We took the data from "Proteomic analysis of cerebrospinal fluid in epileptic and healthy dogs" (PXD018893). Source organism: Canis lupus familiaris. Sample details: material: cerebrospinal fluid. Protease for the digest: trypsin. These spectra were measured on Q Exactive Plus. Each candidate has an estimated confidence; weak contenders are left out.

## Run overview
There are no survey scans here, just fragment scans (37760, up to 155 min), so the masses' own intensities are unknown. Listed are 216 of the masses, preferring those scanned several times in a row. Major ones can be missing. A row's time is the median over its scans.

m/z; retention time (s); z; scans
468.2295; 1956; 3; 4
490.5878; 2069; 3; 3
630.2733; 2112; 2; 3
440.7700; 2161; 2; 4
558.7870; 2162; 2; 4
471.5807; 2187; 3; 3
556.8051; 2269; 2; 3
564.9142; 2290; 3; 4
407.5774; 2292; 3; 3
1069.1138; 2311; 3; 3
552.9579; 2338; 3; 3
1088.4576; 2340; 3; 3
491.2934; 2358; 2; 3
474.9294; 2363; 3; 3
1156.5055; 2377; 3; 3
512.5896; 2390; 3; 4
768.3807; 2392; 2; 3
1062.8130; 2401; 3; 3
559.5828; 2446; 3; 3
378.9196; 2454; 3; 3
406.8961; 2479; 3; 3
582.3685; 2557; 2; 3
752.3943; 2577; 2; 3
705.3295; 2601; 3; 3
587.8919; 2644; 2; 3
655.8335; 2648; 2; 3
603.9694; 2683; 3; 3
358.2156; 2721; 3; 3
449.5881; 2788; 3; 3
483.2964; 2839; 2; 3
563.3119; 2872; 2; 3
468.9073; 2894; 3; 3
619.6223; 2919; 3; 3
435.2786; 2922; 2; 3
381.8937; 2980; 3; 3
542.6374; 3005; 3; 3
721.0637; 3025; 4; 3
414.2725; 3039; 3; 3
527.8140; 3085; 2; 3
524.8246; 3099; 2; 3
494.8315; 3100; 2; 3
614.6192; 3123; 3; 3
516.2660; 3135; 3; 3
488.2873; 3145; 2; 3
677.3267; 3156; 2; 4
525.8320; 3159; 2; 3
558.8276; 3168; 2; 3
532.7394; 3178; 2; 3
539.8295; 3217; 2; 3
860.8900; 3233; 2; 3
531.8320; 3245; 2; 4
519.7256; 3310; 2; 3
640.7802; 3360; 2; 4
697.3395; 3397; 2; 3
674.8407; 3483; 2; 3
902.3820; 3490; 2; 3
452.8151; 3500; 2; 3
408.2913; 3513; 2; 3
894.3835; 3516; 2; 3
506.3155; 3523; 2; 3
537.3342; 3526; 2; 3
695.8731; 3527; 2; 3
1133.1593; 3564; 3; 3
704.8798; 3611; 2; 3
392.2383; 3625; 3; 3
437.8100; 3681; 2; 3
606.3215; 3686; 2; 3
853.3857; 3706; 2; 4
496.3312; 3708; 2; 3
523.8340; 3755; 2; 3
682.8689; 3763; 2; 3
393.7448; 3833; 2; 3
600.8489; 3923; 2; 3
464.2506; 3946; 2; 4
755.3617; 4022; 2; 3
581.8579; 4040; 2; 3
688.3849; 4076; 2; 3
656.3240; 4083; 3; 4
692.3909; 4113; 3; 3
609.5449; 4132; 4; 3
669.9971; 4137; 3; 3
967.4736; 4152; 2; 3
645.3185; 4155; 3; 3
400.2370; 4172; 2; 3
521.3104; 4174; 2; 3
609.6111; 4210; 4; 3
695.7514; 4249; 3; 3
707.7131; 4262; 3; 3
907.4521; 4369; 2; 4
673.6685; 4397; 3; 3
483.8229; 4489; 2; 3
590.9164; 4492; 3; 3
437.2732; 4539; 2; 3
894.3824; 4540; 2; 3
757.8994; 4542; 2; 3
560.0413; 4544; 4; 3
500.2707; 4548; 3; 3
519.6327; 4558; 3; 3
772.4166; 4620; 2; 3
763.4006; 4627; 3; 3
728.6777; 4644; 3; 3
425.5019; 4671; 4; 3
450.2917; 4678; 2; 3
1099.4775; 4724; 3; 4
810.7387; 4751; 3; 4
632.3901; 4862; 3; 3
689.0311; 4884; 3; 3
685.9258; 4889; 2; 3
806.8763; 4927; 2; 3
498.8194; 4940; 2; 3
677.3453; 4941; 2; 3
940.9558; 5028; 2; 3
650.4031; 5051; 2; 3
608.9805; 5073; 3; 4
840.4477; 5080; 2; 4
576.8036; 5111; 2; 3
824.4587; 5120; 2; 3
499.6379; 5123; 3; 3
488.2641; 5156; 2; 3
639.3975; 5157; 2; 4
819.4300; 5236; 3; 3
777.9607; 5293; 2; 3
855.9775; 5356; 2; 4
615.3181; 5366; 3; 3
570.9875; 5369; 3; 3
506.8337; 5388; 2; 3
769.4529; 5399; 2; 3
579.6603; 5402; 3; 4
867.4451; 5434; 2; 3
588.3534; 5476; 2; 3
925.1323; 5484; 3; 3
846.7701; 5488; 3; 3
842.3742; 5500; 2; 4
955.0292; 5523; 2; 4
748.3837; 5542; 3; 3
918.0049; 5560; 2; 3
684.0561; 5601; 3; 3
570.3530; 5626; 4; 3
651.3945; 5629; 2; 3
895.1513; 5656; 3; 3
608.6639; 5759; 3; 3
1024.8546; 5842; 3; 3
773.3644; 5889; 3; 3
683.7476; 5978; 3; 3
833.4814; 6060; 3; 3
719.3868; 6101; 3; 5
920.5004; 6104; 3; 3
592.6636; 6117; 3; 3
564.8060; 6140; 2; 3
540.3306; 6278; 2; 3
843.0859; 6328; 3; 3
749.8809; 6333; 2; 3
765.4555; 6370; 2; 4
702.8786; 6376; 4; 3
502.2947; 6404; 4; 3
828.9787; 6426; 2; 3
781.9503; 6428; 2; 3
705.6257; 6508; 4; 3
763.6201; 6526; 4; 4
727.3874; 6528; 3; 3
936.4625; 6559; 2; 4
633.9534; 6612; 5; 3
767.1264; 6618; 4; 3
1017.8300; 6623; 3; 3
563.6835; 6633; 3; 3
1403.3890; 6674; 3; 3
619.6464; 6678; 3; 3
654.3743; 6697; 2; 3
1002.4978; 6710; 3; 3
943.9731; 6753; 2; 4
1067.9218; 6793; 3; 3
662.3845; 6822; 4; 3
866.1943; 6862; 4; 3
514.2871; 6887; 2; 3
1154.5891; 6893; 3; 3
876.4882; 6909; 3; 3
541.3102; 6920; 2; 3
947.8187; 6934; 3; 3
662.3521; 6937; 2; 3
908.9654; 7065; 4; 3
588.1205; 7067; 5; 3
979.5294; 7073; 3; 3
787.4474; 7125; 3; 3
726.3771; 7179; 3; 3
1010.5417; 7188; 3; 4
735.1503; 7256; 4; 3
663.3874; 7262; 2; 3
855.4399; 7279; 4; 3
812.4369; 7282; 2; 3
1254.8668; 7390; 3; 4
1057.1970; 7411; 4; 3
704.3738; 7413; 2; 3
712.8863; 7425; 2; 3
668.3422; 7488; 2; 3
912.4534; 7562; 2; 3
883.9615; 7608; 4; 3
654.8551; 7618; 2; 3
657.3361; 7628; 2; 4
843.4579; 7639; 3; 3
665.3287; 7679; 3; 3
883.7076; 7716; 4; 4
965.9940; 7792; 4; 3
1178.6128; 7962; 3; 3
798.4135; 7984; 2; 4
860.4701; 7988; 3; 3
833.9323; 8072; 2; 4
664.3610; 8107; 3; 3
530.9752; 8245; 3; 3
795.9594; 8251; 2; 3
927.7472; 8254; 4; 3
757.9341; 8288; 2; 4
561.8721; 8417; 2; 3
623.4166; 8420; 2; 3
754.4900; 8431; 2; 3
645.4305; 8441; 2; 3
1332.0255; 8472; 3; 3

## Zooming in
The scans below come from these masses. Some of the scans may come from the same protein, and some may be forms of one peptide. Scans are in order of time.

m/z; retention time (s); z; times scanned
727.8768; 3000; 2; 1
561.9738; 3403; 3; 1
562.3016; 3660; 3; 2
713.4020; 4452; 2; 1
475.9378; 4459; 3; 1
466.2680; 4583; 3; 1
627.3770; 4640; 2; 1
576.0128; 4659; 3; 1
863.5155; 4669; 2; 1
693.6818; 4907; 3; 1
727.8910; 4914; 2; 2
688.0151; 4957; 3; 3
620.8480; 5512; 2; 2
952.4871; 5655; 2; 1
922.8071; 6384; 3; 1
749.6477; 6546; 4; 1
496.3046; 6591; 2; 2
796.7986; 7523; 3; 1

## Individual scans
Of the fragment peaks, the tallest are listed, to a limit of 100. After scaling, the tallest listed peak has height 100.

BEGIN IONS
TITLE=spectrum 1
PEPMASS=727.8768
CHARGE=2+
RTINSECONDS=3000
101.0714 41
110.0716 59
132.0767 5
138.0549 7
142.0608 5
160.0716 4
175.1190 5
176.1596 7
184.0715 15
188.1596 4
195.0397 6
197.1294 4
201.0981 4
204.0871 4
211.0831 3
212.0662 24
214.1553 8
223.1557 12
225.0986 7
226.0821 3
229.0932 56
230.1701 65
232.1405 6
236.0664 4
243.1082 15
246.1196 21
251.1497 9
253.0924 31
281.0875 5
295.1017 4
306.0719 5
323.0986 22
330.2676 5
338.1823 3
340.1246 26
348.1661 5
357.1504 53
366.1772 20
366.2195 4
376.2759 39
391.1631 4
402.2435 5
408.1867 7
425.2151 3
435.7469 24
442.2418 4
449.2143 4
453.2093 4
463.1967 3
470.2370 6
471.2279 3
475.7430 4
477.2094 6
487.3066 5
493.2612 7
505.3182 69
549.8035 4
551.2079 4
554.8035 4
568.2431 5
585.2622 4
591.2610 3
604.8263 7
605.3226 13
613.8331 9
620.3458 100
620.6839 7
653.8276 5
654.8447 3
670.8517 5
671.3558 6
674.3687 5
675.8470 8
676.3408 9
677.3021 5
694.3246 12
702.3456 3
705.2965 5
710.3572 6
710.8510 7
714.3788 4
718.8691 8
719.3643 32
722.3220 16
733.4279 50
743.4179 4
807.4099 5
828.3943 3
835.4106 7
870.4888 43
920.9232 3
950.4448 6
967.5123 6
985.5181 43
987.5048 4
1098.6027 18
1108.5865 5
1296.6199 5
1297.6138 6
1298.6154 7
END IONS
Interpreted peaks:
  376.2759 y1
  505.3182 y2
  620.3458 y3
  733.4279 y4
  870.4888 y5
  435.7469 y5++
  985.5181 y6
  493.2612 y6++
  1098.6027 y7
  549.8035 y7++
  613.8331 y8++
  670.8517 y9++
  229.0932 b2
  357.1504 b3
  470.2370 b4
  585.2622 b5
  722.3220 b6
  835.4106 b7
  487.3066 y2-H2O
  967.5123 y6-H2O
  604.8263 y8-H2O++
  605.3226 y8-NH3++
  211.0831 b2-H2O
  212.0662 b2-NH3
  340.1246 b3-NH3
  453.2093 b4-NH3
  705.2965 b6-NH3
  201.0981 a2
  442.2418 a4
  694.3246 a6
  807.4099 a7
  718.8691 precursor-H2O++
  719.3643 precursor-NH3++
  223.1557 HI-CO internal
  225.0986 DH-CO internal
  243.1082 NQ internal
  251.1497 HI internal
  253.0924 DH internal
  366.1772 IDH internal
  101.0714 immonium Q
  110.0716 immonium H
  230.1701 cleaved tag
  671.3558 y9++ M+1
Putative peptide: NNQIDHIDEK[TMT6plex]
Match confidence: 99%
From: Lumican (LUM, A0A8C0SV20)

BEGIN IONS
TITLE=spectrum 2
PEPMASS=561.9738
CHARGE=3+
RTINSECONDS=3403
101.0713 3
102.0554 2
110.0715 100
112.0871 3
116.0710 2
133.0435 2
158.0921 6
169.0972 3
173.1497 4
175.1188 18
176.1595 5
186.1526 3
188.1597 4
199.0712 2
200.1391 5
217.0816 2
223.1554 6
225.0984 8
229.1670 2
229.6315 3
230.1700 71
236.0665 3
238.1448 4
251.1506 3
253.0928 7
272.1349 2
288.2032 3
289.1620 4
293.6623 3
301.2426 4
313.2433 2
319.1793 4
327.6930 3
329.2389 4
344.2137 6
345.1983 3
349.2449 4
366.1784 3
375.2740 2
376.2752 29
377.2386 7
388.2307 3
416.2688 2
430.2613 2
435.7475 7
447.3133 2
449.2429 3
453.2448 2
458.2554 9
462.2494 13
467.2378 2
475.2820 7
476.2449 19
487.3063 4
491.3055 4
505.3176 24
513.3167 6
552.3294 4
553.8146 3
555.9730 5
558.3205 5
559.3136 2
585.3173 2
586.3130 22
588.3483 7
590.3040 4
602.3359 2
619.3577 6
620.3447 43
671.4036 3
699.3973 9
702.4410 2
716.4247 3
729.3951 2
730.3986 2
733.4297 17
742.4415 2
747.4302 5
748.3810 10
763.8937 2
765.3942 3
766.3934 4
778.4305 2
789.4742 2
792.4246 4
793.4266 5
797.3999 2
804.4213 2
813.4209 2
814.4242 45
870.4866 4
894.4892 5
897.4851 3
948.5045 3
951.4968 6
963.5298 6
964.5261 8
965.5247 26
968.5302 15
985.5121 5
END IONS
Relative to scan 1, the neutral mass is about 229.16 Da heavier. Shared peaks include scan 1's y1, y2, y3, y4, y5, y5++ and y6. Shifted by that mass: that scan's b2 to 458.2554, b3 to 586.3130, b4 to 699.3973, b5 to 814.4242.
Interpreted peaks:
  376.2752 y1
  505.3176 y2
  620.3447 y3
  733.4297 y4
  870.4866 y5
  435.7475 y5++
  985.5121 y6
  344.2137 b1
  458.2554 b2
  586.3130 b3
  699.3973 b4
  814.4242 b5
  476.2449 b6++
  590.3040 b8++
  487.3063 y2-H2O
  602.3359 y3-H2O
  797.3999 b5-NH3
  467.2378 b6-H2O++
  430.2613 a2
  558.3205 a3
  671.4036 a4
  555.9730 precursor-H2O+++
  223.1554 HI-CO internal
  225.0984 DH-CO internal
  251.1506 HI internal
  253.0928 DH internal
  366.1784 IDH internal
  101.0713 immonium Q
  102.0554 immonium E
  110.0715 immonium H
  230.1700 cleaved tag
Putative peptide: [TMT6plex]-NNQIDHIDEK[TMT6plex]
Match confidence: 99%
From: Lumican (LUM, A0A8C0SV20)

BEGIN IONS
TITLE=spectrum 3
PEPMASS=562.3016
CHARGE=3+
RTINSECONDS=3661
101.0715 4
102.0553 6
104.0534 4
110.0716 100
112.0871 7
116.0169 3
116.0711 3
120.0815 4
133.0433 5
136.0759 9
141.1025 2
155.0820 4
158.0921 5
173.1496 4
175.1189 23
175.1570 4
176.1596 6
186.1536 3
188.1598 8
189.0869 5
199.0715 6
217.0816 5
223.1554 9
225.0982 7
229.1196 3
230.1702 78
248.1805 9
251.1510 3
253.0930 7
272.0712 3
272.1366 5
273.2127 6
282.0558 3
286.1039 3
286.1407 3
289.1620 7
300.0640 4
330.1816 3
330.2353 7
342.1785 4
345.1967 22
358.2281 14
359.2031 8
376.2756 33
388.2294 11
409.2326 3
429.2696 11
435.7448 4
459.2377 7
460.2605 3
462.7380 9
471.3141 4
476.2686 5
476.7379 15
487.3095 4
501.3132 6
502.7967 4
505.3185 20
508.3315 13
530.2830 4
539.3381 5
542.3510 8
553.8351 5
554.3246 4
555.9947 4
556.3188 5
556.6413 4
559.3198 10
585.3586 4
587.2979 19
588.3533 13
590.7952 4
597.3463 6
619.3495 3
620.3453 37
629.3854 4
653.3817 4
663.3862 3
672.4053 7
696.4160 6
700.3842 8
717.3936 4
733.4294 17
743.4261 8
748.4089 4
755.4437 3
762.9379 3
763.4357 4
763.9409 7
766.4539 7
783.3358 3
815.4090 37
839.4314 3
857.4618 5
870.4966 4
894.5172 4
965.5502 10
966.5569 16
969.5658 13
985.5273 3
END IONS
Relative to scan 2, this peptide measures about 0.98 Da heavier. Recurring here: scan 2's y1, y2, y3, y4, y5 and y5++. Shifted by that mass: scan 2's b1 to 345.1967, b2 to 459.2377, b3 to 587.2979, b4 to 700.3842, b5 to 815.4090.
Interpreted peaks:
  376.2756 y1
  505.3185 y2
  620.3453 y3
  733.4294 y4
  870.4966 y5
  435.7448 y5++
  345.1967 b1
  459.2377 b2
  587.2979 b3
  700.3842 b4
  815.4090 b5
  476.7379 b6++
  590.7952 b8++
  487.3095 y2-H2O
  101.0715 immonium Q
  102.0553 immonium E
  110.0716 immonium H
  230.1702 cleaved tag
Putative peptide: [TMT6plex]-N[Deamidated]NQIDHIDEK[TMT6plex]
Match confidence: 98%
From: Lumican (LUM, A0A8C0SV20)

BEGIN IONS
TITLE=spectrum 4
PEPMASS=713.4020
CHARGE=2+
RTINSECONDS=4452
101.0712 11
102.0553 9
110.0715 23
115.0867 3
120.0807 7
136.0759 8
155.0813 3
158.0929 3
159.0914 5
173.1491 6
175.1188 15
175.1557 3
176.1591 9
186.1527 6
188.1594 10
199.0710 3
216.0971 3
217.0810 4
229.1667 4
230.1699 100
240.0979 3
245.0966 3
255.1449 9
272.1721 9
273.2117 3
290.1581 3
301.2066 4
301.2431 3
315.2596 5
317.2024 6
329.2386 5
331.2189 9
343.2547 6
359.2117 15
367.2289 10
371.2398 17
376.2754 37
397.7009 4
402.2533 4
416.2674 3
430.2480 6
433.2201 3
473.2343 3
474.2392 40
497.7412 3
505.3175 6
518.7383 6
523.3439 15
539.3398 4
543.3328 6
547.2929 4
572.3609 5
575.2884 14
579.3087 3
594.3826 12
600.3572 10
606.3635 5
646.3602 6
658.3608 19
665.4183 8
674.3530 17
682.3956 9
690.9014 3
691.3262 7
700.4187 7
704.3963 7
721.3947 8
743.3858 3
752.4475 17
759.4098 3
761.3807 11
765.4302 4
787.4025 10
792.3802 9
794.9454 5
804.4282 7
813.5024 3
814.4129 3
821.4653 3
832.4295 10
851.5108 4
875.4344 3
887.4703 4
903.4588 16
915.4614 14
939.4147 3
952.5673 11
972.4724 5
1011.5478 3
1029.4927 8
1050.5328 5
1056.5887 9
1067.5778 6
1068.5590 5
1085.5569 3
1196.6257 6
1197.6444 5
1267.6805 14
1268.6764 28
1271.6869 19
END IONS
Interpreted peaks:
  376.2754 y1
  523.3439 y2
  594.3826 y3
  665.4183 y4
  752.4475 y5
  851.5108 y6
  952.5673 y7
  1067.5778 y8
  359.2117 b1
  474.2392 b2
  575.2884 b3
  674.3530 b4
  761.3807 b5
  832.4295 b6
  903.4588 b7
  1050.5328 b8
  743.3858 b5-H2O
  814.4129 b6-H2O
  331.2189 a1
  547.2929 a3
  646.3602 a4
  804.4282 a6
  704.3963 precursor-H2O++
  102.0553 immonium E
  120.0807 immonium F
  230.1699 cleaved tag
Putative peptide: [TMT6plex]-EDTVSAAFK[TMT6plex]
Match confidence: 99%
From: Lumican (LUM, A0A8C0SV20)

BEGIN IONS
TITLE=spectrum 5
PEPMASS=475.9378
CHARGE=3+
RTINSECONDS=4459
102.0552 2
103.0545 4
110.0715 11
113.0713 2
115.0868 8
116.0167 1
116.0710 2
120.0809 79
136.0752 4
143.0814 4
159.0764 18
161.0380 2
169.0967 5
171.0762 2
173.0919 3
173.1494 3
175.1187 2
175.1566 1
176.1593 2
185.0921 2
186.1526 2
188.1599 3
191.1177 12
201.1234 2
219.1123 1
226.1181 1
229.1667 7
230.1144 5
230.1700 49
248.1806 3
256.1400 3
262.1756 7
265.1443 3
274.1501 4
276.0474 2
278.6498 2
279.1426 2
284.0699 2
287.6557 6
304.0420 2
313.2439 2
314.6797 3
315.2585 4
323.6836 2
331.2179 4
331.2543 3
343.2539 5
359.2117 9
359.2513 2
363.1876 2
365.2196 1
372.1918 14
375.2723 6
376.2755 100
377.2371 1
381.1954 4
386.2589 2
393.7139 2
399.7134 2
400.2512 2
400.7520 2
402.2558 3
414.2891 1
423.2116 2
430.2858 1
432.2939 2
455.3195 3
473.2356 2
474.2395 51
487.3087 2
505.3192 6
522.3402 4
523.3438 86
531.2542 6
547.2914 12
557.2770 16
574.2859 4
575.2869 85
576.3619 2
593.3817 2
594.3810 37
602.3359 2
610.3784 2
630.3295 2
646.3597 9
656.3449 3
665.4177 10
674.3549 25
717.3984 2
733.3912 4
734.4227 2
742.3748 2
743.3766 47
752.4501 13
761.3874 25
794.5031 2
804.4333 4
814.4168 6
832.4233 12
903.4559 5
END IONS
The same neutral mass as scan 4, in a different charge state and at about the same time. Shared peaks include that scan's b5, b6, b7, y1, y2, y3, y4 and y5.
Interpreted peaks:
  376.2755 y1
  523.3438 y2
  262.1756 y2++
  594.3810 y3
  665.4177 y4
  752.4501 y5
  359.2117 b1
  474.2395 b2
  575.2869 b3
  674.3549 b4
  761.3874 b5
  832.4233 b6
  903.4559 b7
  359.2513 y1-NH3
  557.2770 b3-H2O
  656.3449 b4-H2O
  743.3766 b5-H2O
  814.4168 b6-H2O
  331.2179 a1
  547.2914 a3
  646.3597 a4
  733.3912 a5
  804.4333 a6
  115.0868 AA-CO internal
  143.0814 AA internal
  159.0764 SA internal
  191.1177 AF-CO internal
  201.1234 TV internal
  219.1123 AF internal
  230.1144 SAA internal
  102.0552 immonium E
  120.0809 immonium F
  230.1700 cleaved tag
Putative peptide: [TMT6plex]-EDTVSAAFK[TMT6plex]
Match confidence: 99%
From: Lumican (LUM, A0A8C0SV20)

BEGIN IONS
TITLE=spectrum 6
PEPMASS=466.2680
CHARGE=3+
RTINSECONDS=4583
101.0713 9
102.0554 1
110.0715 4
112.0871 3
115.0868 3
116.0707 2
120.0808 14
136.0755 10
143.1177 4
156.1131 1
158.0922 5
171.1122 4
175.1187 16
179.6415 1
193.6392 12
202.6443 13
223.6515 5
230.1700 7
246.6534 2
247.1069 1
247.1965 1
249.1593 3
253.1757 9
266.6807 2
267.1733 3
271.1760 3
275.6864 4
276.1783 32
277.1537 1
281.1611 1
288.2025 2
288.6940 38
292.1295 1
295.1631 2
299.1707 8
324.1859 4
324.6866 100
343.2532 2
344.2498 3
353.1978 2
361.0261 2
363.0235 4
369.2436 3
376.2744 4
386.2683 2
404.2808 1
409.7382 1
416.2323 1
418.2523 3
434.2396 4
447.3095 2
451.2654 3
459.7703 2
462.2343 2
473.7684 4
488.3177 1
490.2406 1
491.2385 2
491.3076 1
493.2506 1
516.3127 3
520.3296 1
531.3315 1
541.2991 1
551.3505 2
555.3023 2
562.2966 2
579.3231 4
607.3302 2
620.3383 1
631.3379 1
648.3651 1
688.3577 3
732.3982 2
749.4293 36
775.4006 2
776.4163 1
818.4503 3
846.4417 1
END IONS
Interpreted peaks:
  175.1187 y1
  288.2025 y2
  451.2654 y3
  579.3231 y4
  749.4293 y6
  386.2683 b1
  193.6392 b1++
  267.1733 b2++
  648.3651 b3
  324.6866 b3++
  353.1978 b4++
  409.7382 b5++
  473.7684 b6++
  555.3023 b7++
  158.0922 y1-NH3
  271.1760 y2-NH3
  434.2396 y3-NH3
  562.2966 y4-NH3
  732.3982 y6-NH3
  516.3127 b2-NH3
  631.3379 b3-NH3
  688.3577 b4-NH3
  143.1177 GL-CO internal
  171.1122 GL internal
  249.1593 YL-CO internal
  277.1537 YL internal
  292.1295 QY internal
  299.1707 GLQ internal
  462.2343 GLQY internal
  101.0713 immonium Q
  112.0871 immonium R-NH3
  120.0808 immonium F
  136.0755 immonium Y
  230.1700 cleaved tag
Putative peptide: [TMT6plex]-RFN[Deamidated]GLQYLR
Match confidence: 99%
From: Lumican (LUM, A0A8C0SV20)

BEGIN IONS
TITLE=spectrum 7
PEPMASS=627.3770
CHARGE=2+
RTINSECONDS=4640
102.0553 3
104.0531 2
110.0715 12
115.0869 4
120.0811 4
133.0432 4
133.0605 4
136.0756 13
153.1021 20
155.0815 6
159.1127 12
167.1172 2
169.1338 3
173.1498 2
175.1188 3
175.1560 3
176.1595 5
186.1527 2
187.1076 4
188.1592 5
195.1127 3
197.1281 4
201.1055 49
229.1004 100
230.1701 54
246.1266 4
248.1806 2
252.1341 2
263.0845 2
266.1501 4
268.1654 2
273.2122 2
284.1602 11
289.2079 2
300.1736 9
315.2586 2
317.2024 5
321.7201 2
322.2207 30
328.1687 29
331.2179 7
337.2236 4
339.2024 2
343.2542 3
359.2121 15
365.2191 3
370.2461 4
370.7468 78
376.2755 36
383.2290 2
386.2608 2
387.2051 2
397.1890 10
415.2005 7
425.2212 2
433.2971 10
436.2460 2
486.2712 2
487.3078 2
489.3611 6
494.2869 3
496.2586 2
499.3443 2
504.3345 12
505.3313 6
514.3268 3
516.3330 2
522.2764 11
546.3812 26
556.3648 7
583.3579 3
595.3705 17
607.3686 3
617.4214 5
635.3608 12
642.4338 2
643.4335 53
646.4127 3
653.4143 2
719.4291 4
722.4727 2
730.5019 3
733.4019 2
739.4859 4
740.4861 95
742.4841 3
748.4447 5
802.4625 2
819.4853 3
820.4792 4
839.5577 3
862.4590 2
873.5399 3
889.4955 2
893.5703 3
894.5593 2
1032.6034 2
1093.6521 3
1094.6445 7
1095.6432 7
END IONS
Interpreted peaks:
  376.2755 y1
  489.3611 y2
  546.3812 y3
  643.4335 y4
  740.4861 y5
  370.7468 y5++
  839.5577 y6
  187.1076 b2
  284.1602 b3
  415.2005 b4
  266.1501 b3-H2O
  397.1890 b4-H2O
  496.2586 b5-H2O
  159.1127 a2
  387.2051 a4
  252.1341 PPG internal
  268.1654 PGI internal
  328.1687 VPM internal
  365.2191 PPGI internal
  425.2212 PMVP internal
  522.2764 PMVPP internal
  104.0531 immonium M
  230.1701 cleaved tag
Putative peptide: SVPMVPPGIK[TMT6plex]
Match confidence: 99%
From: Lumican (LUM, A0A8C0SV20)

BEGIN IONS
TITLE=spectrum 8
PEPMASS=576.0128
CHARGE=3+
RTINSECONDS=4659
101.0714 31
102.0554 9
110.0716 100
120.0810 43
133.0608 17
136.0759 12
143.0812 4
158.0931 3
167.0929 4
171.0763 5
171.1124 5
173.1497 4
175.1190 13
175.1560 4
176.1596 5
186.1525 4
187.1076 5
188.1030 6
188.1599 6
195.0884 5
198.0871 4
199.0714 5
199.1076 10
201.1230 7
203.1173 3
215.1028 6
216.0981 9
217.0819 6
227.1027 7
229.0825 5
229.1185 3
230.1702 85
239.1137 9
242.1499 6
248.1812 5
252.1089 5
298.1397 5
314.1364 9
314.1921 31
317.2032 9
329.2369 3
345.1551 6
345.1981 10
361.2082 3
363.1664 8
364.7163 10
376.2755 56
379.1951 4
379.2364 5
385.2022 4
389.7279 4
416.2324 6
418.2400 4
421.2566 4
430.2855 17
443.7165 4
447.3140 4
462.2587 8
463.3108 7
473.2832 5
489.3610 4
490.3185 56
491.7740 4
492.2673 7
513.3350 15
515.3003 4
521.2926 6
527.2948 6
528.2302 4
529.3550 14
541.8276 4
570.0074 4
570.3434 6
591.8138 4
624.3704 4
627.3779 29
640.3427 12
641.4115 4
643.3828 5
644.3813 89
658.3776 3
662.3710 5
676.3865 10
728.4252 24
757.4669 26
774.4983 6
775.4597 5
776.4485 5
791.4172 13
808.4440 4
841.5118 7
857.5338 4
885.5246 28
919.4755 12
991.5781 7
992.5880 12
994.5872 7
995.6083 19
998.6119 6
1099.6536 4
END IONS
Interpreted peaks:
  376.2755 y1
  490.3185 y2
  627.3779 y3
  314.1921 y3++
  728.4252 y4
  364.7163 y4++
  841.5118 y5
  421.2566 y5++
  541.8276 y7++
  317.2032 b1
  430.2855 b2
  529.3550 b3
  644.3813 b4
  757.4669 b5
  885.5246 b6
  998.6119 b7
  1099.6536 b8
  857.5338 a6
  570.0074 precursor-H2O+++
  570.3434 precursor-NH3+++
  187.1076 VD-CO internal
  201.1230 DL-CO internal
  215.1028 VD internal
  229.1185 DL internal
  239.1137 TH internal
  242.1499 LQ internal
  252.1089 HN internal
  101.0714 immonium Q
  110.0716 immonium H
  230.1702 cleaved tag
Putative peptide: [TMT6plex]-SLVDLQLTHNK[TMT6plex]
Match confidence: 99%
From: Lumican (LUM, A0A8C0SV20)

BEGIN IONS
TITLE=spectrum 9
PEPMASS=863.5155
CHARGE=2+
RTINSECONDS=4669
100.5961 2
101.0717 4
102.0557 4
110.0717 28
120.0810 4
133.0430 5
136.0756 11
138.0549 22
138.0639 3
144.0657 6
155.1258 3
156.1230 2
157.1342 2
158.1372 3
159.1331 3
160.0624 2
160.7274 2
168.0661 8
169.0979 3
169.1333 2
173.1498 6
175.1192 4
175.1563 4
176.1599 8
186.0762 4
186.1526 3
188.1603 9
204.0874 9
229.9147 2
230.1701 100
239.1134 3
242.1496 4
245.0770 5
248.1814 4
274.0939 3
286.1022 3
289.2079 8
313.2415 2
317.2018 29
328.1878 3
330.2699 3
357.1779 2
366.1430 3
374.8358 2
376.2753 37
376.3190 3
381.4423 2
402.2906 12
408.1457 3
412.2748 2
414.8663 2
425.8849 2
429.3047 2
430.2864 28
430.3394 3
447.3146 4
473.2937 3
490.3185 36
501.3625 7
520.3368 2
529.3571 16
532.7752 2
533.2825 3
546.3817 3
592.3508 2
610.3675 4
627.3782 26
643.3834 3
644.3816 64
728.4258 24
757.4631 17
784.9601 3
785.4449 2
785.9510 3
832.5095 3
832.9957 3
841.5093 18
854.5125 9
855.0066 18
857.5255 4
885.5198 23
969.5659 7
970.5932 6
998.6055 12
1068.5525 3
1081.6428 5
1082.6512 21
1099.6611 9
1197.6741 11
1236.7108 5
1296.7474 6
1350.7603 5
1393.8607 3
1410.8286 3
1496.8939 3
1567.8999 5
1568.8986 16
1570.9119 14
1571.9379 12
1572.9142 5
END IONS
The same neutral mass as scan 8, in a different charge state and at about the same time. Shared peaks include that scan's b6, b7, b8, y1, y2, y3, y4 and y5.
Interpreted peaks:
  376.2753 y1
  490.3185 y2
  627.3782 y3
  728.4258 y4
  841.5093 y5
  969.5659 y6
  1082.6512 y7
  1197.6741 y8
  1296.7474 y9
  317.2018 b1
  430.2864 b2
  529.3571 b3
  644.3816 b4
  757.4631 b5
  885.5198 b6
  998.6055 b7
  1099.6611 b8
  1236.7108 b9
  1350.7603 b10
  473.2937 y2-NH3
  412.2748 b2-H2O
  1081.6428 b8-H2O
  289.2079 a1
  402.2906 a2
  501.3625 a3
  857.5255 a6
  854.5125 precursor-H2O++
  855.0066 precursor-NH3++
  239.1134 TH internal
  242.1496 LQ internal
  328.1878 LVD internal
  357.1779 DLQ internal
  101.0717 immonium Q
  110.0717 immonium H
  230.1701 cleaved tag
Putative peptide: [TMT6plex]-SLVDLQLTHNK[TMT6plex]
Match confidence: 99%
From: Lumican (LUM, A0A8C0SV20)

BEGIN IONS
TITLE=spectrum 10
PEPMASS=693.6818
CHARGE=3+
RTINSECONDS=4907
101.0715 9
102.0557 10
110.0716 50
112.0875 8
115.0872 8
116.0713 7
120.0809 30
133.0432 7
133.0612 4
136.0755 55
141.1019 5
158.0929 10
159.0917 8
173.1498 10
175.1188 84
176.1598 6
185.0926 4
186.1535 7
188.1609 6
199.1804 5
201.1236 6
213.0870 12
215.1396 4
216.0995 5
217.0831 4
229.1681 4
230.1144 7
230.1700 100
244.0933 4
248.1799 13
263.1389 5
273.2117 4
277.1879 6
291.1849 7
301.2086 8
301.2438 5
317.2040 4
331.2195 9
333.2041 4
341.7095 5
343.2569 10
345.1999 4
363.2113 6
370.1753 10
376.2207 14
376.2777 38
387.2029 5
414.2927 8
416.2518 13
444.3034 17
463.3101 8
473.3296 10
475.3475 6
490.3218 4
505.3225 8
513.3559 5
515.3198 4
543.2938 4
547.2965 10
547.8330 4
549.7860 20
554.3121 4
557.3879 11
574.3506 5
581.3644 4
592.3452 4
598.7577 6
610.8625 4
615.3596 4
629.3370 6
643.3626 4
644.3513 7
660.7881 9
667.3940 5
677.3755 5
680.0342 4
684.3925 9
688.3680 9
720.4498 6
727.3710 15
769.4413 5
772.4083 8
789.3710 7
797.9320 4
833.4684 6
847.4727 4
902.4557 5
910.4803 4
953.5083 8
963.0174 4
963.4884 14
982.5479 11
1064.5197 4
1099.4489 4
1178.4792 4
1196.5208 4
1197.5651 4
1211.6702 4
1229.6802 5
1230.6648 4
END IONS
Interpreted peaks:
  175.1188 y1
  1099.4489 y8
  1196.5208 y9
  598.7577 y9++
  343.2569 b1
  444.3034 b2
  581.3644 b3
  291.1849 b3++
  341.7095 b4++
  769.4413 b5
  158.0929 y1-NH3
  376.2207 b5-H2O++
  102.0557 immonium E
  110.0716 immonium H
  112.0875 immonium R-NH3
  133.0432 immonium C(cam)
  136.0755 immonium Y
  230.1700 cleaved tag
Putative peptide: [TMT6plex]-LTHTSLPPDM[Oxidation]YEC[Carbamidomethyl]LR as its M+1 isotope
Match confidence: 85%
Other possibilities: [TMT6plex]-LTHTSLPP[Oxidation]DMYEC[Carbamidomethyl]LR as its M+1 isotope (prob. 10%)
From: Lumican (LUM, A0A8C0SV20)

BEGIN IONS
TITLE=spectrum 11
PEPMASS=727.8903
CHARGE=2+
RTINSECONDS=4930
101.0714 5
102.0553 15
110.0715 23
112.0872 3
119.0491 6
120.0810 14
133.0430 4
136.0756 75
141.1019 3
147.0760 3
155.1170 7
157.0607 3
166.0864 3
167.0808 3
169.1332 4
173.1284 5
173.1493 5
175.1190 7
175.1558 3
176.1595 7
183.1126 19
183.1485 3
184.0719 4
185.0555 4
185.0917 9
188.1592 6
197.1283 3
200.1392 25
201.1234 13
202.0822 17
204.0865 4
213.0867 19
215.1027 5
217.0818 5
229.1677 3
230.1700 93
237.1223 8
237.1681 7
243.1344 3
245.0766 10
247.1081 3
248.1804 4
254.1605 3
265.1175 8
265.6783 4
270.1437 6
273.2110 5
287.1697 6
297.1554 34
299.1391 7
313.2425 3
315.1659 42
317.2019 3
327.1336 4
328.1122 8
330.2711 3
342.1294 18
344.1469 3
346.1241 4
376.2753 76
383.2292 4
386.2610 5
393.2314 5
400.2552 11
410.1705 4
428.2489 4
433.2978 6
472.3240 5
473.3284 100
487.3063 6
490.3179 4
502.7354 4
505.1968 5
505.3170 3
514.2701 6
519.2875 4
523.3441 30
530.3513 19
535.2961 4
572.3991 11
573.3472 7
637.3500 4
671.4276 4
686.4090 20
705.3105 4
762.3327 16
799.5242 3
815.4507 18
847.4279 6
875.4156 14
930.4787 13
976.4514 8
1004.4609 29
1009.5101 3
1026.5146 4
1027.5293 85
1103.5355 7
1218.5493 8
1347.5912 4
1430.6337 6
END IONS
Interpreted peaks:
  376.2753 y1
  523.3441 y2
  686.4090 y3
  815.4507 y4
  930.4787 y5
  1027.5293 y6
  514.2701 y6++
  201.1234 b2
  315.1659 b3
  428.2489 b4
  1009.5101 y6-H2O
  183.1126 b2-H2O
  297.1554 b3-H2O
  173.1284 a2
  287.1697 a3
  400.2552 a4
  342.1294 PDE internal
  505.1968 PDEY internal
  102.0553 immonium E
  120.0810 immonium F
  136.0756 immonium Y
  230.1700 cleaved tag
Putative peptide: ISNIPDEYFK[TMT6plex]
Match confidence: 99%
From: Lumican (LUM, A0A8C0SV20)

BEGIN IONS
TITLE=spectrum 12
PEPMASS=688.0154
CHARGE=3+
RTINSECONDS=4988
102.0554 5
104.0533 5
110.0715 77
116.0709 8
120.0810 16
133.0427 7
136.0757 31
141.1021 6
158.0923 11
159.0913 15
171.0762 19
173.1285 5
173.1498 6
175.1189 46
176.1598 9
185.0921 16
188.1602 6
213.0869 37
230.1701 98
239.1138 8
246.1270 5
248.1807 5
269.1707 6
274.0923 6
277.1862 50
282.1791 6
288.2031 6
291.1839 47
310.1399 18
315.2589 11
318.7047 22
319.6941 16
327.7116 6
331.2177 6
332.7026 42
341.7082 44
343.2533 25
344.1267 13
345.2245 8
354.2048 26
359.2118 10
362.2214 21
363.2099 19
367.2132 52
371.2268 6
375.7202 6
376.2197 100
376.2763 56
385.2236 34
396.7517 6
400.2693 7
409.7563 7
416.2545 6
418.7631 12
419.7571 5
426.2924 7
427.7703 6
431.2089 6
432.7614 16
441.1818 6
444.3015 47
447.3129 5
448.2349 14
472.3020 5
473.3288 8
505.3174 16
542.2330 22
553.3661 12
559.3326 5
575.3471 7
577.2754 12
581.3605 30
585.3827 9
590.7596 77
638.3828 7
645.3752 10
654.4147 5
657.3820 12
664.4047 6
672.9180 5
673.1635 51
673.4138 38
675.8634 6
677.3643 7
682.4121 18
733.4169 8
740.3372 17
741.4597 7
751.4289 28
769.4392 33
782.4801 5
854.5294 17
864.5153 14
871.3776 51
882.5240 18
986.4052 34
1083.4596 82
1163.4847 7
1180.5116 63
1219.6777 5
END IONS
Interpreted peaks:
  175.1189 y1
  288.2031 y2
  448.2349 y3
  577.2754 y4
  740.3372 y5
  871.3776 y6
  986.4052 y7
  1083.4596 y8
  542.2330 y8++
  1180.5116 y9
  590.7596 y9++
  343.2533 b1
  444.3015 b2
  581.3605 b3
  291.1839 b3++
  682.4121 b4
  341.7082 b4++
  769.4392 b5
  385.2236 b5++
  882.5240 b6
  158.0923 y1-NH3
  431.2089 y3-NH3
  1163.4847 y9-NH3
  426.2924 b2-H2O
  282.1791 b3-H2O++
  332.7026 b4-H2O++
  751.4289 b5-H2O
  376.2197 b5-H2O++
  864.5153 b6-H2O
  432.7614 b6-H2O++
  315.2589 a1
  553.3661 a3
  654.4147 a4
  854.5294 a6
  185.0921 PD-CO internal
  213.0869 PD internal
  239.1138 TH internal
  310.1399 PPD internal
  344.1267 PDM internal
  441.1818 PPDM internal
  102.0554 immonium E
  104.0533 immonium M
  110.0715 immonium H
  133.0427 immonium C(cam)
  136.0757 immonium Y
  230.1701 cleaved tag
Putative peptide: [TMT6plex]-LTHTSLPPDMYEC[Carbamidomethyl]LR
Match confidence: 99%
From: Lumican (LUM, A0A8C0SV20)

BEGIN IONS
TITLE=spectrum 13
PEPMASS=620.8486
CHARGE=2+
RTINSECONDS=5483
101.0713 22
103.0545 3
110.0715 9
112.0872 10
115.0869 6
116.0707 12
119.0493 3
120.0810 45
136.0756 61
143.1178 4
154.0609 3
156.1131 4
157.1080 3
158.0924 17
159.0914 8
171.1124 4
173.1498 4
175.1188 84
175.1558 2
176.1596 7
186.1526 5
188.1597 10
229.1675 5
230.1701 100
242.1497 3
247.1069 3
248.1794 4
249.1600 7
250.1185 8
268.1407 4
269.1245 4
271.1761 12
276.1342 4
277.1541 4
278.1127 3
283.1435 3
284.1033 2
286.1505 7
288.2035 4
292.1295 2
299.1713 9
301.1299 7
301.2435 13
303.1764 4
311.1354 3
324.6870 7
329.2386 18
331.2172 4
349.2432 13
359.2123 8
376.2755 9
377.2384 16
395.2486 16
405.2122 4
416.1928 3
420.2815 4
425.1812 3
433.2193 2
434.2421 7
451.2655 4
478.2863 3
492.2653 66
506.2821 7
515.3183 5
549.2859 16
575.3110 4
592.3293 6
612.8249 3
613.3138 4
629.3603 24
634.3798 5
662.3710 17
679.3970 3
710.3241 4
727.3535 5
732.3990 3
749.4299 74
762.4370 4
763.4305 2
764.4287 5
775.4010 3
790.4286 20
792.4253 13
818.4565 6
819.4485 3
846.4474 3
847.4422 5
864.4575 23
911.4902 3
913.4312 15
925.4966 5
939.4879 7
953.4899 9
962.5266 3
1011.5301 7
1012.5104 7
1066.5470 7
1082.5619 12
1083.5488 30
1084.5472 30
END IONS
Against scan 6, this peptide measures about 156.10 Da lighter. The peaks in common include scan 6's y1, y2, y3 and y6. Shifted by that mass: that scan's b3 to 492.2653 (b2 here).
Interpreted peaks:
  175.1188 y1
  288.2035 y2
  451.2655 y3
  749.4299 y6
  864.4575 y7
  377.2384 b1
  492.2653 b2
  549.2859 b3
  662.3710 b4
  790.4286 b5
  953.4899 b6
  157.1080 y1-H2O
  158.0924 y1-NH3
  271.1761 y2-NH3
  434.2421 y3-NH3
  732.3990 y6-NH3
  349.2432 a1
  634.3798 a4
  762.4370 a5
  925.4966 a6
  143.1178 GL-CO internal
  171.1124 GL internal
  242.1497 LQ internal
  249.1600 YL-CO internal
  277.1541 YL internal
  292.1295 QY internal
  299.1713 GLQ internal
  405.2122 LQY internal
  101.0713 immonium Q
  112.0872 immonium R-NH3
  120.0810 immonium F
  136.0756 immonium Y
  230.1701 cleaved tag
Putative peptide: [TMT6plex]-FN[Deamidated]GLQYLR
Match confidence: 99%
From: Lumican (LUM, A0A8C0SV20)

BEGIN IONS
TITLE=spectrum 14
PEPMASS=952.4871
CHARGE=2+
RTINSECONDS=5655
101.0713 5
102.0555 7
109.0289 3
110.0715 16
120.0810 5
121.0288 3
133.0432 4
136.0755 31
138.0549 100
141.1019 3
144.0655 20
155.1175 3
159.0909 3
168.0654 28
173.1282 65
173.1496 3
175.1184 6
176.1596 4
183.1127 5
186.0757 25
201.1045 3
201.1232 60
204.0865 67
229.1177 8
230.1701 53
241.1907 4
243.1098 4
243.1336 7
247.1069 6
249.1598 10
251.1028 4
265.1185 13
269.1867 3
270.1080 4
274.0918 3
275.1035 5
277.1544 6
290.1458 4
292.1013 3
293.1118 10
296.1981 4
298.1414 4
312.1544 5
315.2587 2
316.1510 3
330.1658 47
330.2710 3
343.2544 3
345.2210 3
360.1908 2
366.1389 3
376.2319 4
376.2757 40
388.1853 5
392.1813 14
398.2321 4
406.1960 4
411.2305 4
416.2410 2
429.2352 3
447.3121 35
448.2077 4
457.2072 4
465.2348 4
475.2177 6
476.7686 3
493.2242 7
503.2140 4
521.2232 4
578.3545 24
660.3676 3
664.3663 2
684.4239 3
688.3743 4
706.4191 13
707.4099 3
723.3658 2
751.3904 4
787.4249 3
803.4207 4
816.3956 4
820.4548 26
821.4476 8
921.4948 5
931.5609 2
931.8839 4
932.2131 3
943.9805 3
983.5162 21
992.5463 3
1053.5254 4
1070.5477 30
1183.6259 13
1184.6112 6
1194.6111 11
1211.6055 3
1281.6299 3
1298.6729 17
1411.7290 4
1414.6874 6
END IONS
Interpreted peaks:
  376.2757 y1
  447.3121 y2
  578.3545 y3
  706.4191 y4
  820.4548 y5
  983.5162 y6
  1070.5477 y7
  1183.6259 y8
  1298.6729 y9
  201.1232 b2
  330.1658 b3
  493.2242 b4
  803.4207 y5-NH3
  1053.5254 y7-NH3
  1281.6299 y9-NH3
  183.1127 b2-H2O
  312.1544 b3-H2O
  475.2177 b4-H2O
  173.1282 a2
  465.2348 a4
  943.9805 precursor-NH3++
  229.1177 LD internal
  243.1098 NQ internal
  243.1336 LE internal
  249.1598 YL-CO internal
  251.1028 SY internal
  265.1185 EY-CO internal
  275.1035 EY-H2O internal
  277.1544 YL internal
  293.1118 EY internal
  298.1414 DLS-H2O internal
  316.1510 DLS internal
  388.1853 LEY-H2O internal
  392.1813 YLD internal
  406.1960 LEY internal
  429.2352 LDLS internal
  521.2232 EYLD internal
  101.0713 immonium Q
  102.0555 immonium E
  136.0755 immonium Y
  230.1701 cleaved tag
Putative peptide: SLEYLDLSYNQMAK[TMT6plex]
Match confidence: 99%
From: Lumican (LUM, A0A8C0SV20)

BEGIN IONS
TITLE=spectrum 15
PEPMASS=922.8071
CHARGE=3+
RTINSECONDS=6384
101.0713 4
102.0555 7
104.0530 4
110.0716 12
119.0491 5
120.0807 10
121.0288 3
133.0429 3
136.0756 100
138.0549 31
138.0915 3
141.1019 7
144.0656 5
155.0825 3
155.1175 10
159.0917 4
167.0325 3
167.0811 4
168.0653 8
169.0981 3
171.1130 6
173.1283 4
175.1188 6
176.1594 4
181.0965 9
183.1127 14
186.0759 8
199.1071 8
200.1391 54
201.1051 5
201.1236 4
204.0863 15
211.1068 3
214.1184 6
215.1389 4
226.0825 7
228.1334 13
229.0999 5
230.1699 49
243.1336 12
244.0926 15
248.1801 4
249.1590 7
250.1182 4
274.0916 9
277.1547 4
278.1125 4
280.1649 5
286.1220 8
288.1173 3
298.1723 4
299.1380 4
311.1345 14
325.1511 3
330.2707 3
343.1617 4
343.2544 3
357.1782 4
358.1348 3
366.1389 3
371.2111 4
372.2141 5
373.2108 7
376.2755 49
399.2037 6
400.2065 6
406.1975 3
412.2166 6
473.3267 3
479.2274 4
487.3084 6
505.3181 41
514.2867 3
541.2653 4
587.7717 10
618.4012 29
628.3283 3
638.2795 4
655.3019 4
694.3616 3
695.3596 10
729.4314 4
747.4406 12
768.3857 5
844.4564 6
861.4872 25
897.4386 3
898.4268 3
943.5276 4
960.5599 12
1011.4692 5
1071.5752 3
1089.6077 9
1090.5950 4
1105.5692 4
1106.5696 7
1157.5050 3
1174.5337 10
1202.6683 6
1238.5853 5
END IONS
Interpreted peaks:
  376.2755 y1
  505.3181 y2
  618.4012 y3
  747.4406 y4
  861.4872 y5
  960.5599 y6
  1089.6077 y7
  1202.6683 y8
  228.1334 b2
  768.3857 b7
  1238.5853 b11
  487.3084 y2-H2O
  729.4314 y4-H2O
  844.4564 y5-NH3
  943.5276 y6-NH3
  1071.5752 y7-H2O
  211.1068 b2-NH3
  200.1391 a2
  171.1130 PT-CO internal
  173.1283 TV-CO internal
  181.0965 PT-H2O internal
  183.1127 TV-H2O internal
  199.1071 PT internal
  201.1236 TV internal
  214.1184 VN internal
  215.1389 LE-CO internal
  226.0825 NE-H2O internal
  243.1336 LE internal
  244.0926 NE internal
  249.1590 YL-CO internal
  250.1182 NY-CO internal
  277.1547 YL internal
  278.1125 NY internal
  325.1511 VNE-H2O internal
  343.1617 VNE internal
  357.1782 ENL internal
  358.1348 NEN internal
  406.1975 YLE internal
  412.2166 PTVN internal
  655.3019 PTVNEN internal
  102.0555 immonium E
  136.0756 immonium Y
  230.1699 cleaved tag
Putative peptide: NIPTVNENLENYYLEVNELEK[TMT6plex]
Match confidence: 99%
From: Lumican (LUM, A0A8C0SV20)

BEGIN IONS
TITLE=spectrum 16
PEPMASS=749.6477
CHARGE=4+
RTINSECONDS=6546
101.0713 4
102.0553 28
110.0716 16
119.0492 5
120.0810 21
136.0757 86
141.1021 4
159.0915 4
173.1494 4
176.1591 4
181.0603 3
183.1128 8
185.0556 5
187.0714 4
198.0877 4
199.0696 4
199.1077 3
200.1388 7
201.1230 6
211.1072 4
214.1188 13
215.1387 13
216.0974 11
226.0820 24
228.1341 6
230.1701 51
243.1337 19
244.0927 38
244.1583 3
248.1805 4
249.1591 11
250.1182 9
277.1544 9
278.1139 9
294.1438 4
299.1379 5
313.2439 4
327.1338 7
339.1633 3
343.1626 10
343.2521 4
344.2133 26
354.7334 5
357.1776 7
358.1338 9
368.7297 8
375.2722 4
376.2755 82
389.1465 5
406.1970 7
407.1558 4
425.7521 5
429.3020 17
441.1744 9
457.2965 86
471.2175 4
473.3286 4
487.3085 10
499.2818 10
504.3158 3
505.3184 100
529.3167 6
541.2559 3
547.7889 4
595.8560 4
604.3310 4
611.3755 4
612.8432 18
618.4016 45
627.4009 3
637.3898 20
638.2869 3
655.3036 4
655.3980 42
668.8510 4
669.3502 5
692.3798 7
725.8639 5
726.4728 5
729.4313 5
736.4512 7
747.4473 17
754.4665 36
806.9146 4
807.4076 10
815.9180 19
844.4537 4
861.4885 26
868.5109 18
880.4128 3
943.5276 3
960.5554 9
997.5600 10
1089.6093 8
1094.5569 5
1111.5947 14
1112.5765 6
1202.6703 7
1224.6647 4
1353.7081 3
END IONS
Relative to scan 15, the neutral mass is about 229.16 Da heavier. The peaks in common include scan 15's y1, y2, y3, y4, y5, y6 and y7. Shifted by that mass: scan 15's b2 to 457.2965, b7 to 997.5600.
Interpreted peaks:
  376.2755 y1
  505.3184 y2
  618.4016 y3
  747.4473 y4
  861.4885 y5
  960.5554 y6
  1089.6093 y7
  344.2133 b1
  457.2965 b2
  655.3980 b4
  754.4665 b5
  868.5109 b6
  997.5600 b7
  1111.5947 b8
  1353.7081 b10
  487.3085 y2-H2O
  244.1583 y2-H2O++
  729.4313 y4-H2O
  844.4537 y5-NH3
  943.5276 y6-NH3
  637.3898 b4-H2O
  736.4512 b5-H2O
  1094.5569 b8-NH3
  429.3020 a2
  627.4009 a4
  726.4728 a5
  183.1128 TV-H2O internal
  199.1077 PT internal
  200.1388 NL-CO internal
  201.1230 TV internal
  214.1188 VN internal
  215.1387 LE-CO internal
  216.0974 NE-CO internal
  226.0820 NE-H2O internal
  228.1341 NL internal
  243.1337 LE internal
  244.0927 NE internal
  249.1591 YL-CO internal
  250.1182 NY-CO internal
  277.1544 YL internal
  278.1139 NY internal
  299.1379 YY-CO internal
  327.1338 YY internal
  343.1626 VNE internal
  357.1776 ENL internal
  358.1338 NEN internal
  389.1465 ENY-H2O internal
  406.1970 YLE internal
  407.1558 ENY internal
  441.1744 NYY internal
  471.2175 NENL internal
  655.3036 PTVNEN internal
  102.0553 immonium E
  136.0757 immonium Y
  230.1701 cleaved tag
Putative peptide: [TMT6plex]-NIPTVNENLENYYLEVNELEK[TMT6plex]
Match confidence: 99%
From: Lumican (LUM, A0A8C0SV20)

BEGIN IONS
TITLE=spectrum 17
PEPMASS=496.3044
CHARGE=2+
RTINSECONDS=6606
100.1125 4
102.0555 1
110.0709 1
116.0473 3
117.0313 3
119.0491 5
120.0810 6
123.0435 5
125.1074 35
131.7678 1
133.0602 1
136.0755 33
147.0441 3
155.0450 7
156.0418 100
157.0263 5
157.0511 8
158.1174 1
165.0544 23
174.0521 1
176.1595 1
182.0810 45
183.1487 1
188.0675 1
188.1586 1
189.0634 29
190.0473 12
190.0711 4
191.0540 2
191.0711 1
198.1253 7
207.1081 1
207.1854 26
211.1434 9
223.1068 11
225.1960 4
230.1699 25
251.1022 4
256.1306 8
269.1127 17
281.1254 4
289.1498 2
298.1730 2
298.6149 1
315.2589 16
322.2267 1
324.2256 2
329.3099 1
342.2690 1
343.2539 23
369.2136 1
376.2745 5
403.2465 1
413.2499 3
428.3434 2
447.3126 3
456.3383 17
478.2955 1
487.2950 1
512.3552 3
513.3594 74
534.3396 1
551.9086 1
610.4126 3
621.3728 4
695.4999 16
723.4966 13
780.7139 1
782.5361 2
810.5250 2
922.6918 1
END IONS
Interpreted peaks:
  182.0810 y1
  269.1127 y2
  343.2539 b1
  456.3383 b2
  513.3594 b3
  610.4126 b4
  723.4966 b5
  810.5250 b6
  251.1022 y2-H2O
  315.2589 a1
  428.3434 a2
  695.4999 a5
  782.5361 a6
  487.2950 precursor-H2O++
  136.0755 immonium Y
  230.1699 cleaved tag
Putative peptide: [TMT6plex]-ILGPLSY
Match confidence: 98%
From: Lumican (LUM, A0A8C0SV20)

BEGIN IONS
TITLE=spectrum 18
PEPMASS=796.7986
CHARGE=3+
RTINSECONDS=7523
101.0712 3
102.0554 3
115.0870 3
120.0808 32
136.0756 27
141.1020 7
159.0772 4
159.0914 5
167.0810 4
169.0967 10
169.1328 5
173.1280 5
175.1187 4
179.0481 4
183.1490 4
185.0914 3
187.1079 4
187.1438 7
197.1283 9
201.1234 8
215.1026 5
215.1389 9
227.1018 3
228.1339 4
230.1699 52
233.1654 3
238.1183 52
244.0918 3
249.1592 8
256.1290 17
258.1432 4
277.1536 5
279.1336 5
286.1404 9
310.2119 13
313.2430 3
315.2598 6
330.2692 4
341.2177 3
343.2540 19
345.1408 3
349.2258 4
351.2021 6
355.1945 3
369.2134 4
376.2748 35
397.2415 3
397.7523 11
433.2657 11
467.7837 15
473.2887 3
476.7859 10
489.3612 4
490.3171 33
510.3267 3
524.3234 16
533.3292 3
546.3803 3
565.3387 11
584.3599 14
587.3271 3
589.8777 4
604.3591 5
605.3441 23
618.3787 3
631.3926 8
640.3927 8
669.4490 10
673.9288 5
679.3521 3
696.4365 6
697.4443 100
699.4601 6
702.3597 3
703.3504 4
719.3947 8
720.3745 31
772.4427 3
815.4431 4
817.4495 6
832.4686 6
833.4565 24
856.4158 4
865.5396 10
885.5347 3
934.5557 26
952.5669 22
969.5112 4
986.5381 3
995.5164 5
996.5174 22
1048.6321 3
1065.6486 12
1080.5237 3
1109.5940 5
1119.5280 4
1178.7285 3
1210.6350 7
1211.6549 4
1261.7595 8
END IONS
Interpreted peaks:
  376.2748 y1
  490.3171 y2
  605.3441 y3
  720.3745 y4
  833.4565 y5
  996.5174 y6
  1109.5940 y7
  343.2540 b1
  584.3599 b4
  697.4443 b5
  865.5396 b7
  952.5669 b8
  1065.6486 b9
  1178.7285 b10
  473.2887 y2-NH3
  702.3597 y4-H2O
  703.3504 y4-NH3
  815.4431 y5-H2O
  934.5557 b8-H2O
  1261.7595 b11-H2O
  315.2598 a1
  669.4490 a5
  141.1020 PA-CO internal
  159.0772 AS internal
  167.0810 PS-H2O internal
  169.0967 PA internal
  173.1280 SL-CO internal
  185.0914 PS internal
  187.1438 LT-CO internal
  197.1283 LT-H2O internal
  201.1234 SL internal
  215.1389 LT internal
  238.1183 PAS-H2O internal
  249.1592 LY-CO internal
  256.1290 PAS internal
  258.1432 SGL internal
  277.1536 LY internal
  355.1945 PSGL internal
  369.2134 LPAS internal
  136.0756 immonium Y
  230.1699 cleaved tag
Putative peptide: [TMT6plex]-LPSGLPASLLTLYLDN[Deamidated]NK[TMT6plex]
Match confidence: 95%
From: Lumican (LUM, A0A8C0SV20)

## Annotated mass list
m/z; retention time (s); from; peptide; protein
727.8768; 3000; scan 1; NNQIDHIDEK[TMT6plex]; LUM
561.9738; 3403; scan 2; [TMT6plex]-NNQIDHIDEK[TMT6plex]; LUM
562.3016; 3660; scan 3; [TMT6plex]-N[Deamidated]NQIDHIDEK[TMT6plex]; LUM
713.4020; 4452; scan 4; [TMT6plex]-EDTVSAAFK[TMT6plex]; LUM
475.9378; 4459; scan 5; [TMT6plex]-EDTVSAAFK[TMT6plex]; LUM
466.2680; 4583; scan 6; [TMT6plex]-RFN[Deamidated]GLQYLR; LUM
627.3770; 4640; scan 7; SVPMVPPGIK[TMT6plex]; LUM
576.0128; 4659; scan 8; [TMT6plex]-SLVDLQLTHNK[TMT6plex]; LUM
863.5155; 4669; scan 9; [TMT6plex]-SLVDLQLTHNK[TMT6plex]; LUM
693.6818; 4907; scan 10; [TMT6plex]-LTHTSLPPDM[Oxidation]YEC[Carbamidomethyl]LR as its M+1 isotope (site uncertain); LUM
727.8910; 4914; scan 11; ISNIPDEYFK[TMT6plex]; LUM
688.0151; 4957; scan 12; [TMT6plex]-LTHTSLPPDMYEC[Carbamidomethyl]LR; LUM
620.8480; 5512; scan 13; [TMT6plex]-FN[Deamidated]GLQYLR; LUM
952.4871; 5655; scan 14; SLEYLDLSYNQMAK[TMT6plex]; LUM
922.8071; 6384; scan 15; NIPTVNENLENYYLEVNELEK[TMT6plex]; LUM
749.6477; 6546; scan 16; [TMT6plex]-NIPTVNENLENYYLEVNELEK[TMT6plex]; LUM
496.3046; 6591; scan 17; [TMT6plex]-ILGPLSY; LUM
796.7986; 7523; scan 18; [TMT6plex]-LPSGLPASLLTLYLDN[Deamidated]NK[TMT6plex]; LUM

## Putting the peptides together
- Scans 1, 2, 3, 4, 5, 6, 7, 8, 9, 10, 11, 12, 13, 14, 15, 16, 17 and 18: 12 peptides of Lumican (LUM, A0A8C0SV20). These scans cover residues 60-69, 75-84, 138-148, 173-181, 185-235, 268-288, 297-303 and 316-330 of its 338 residues.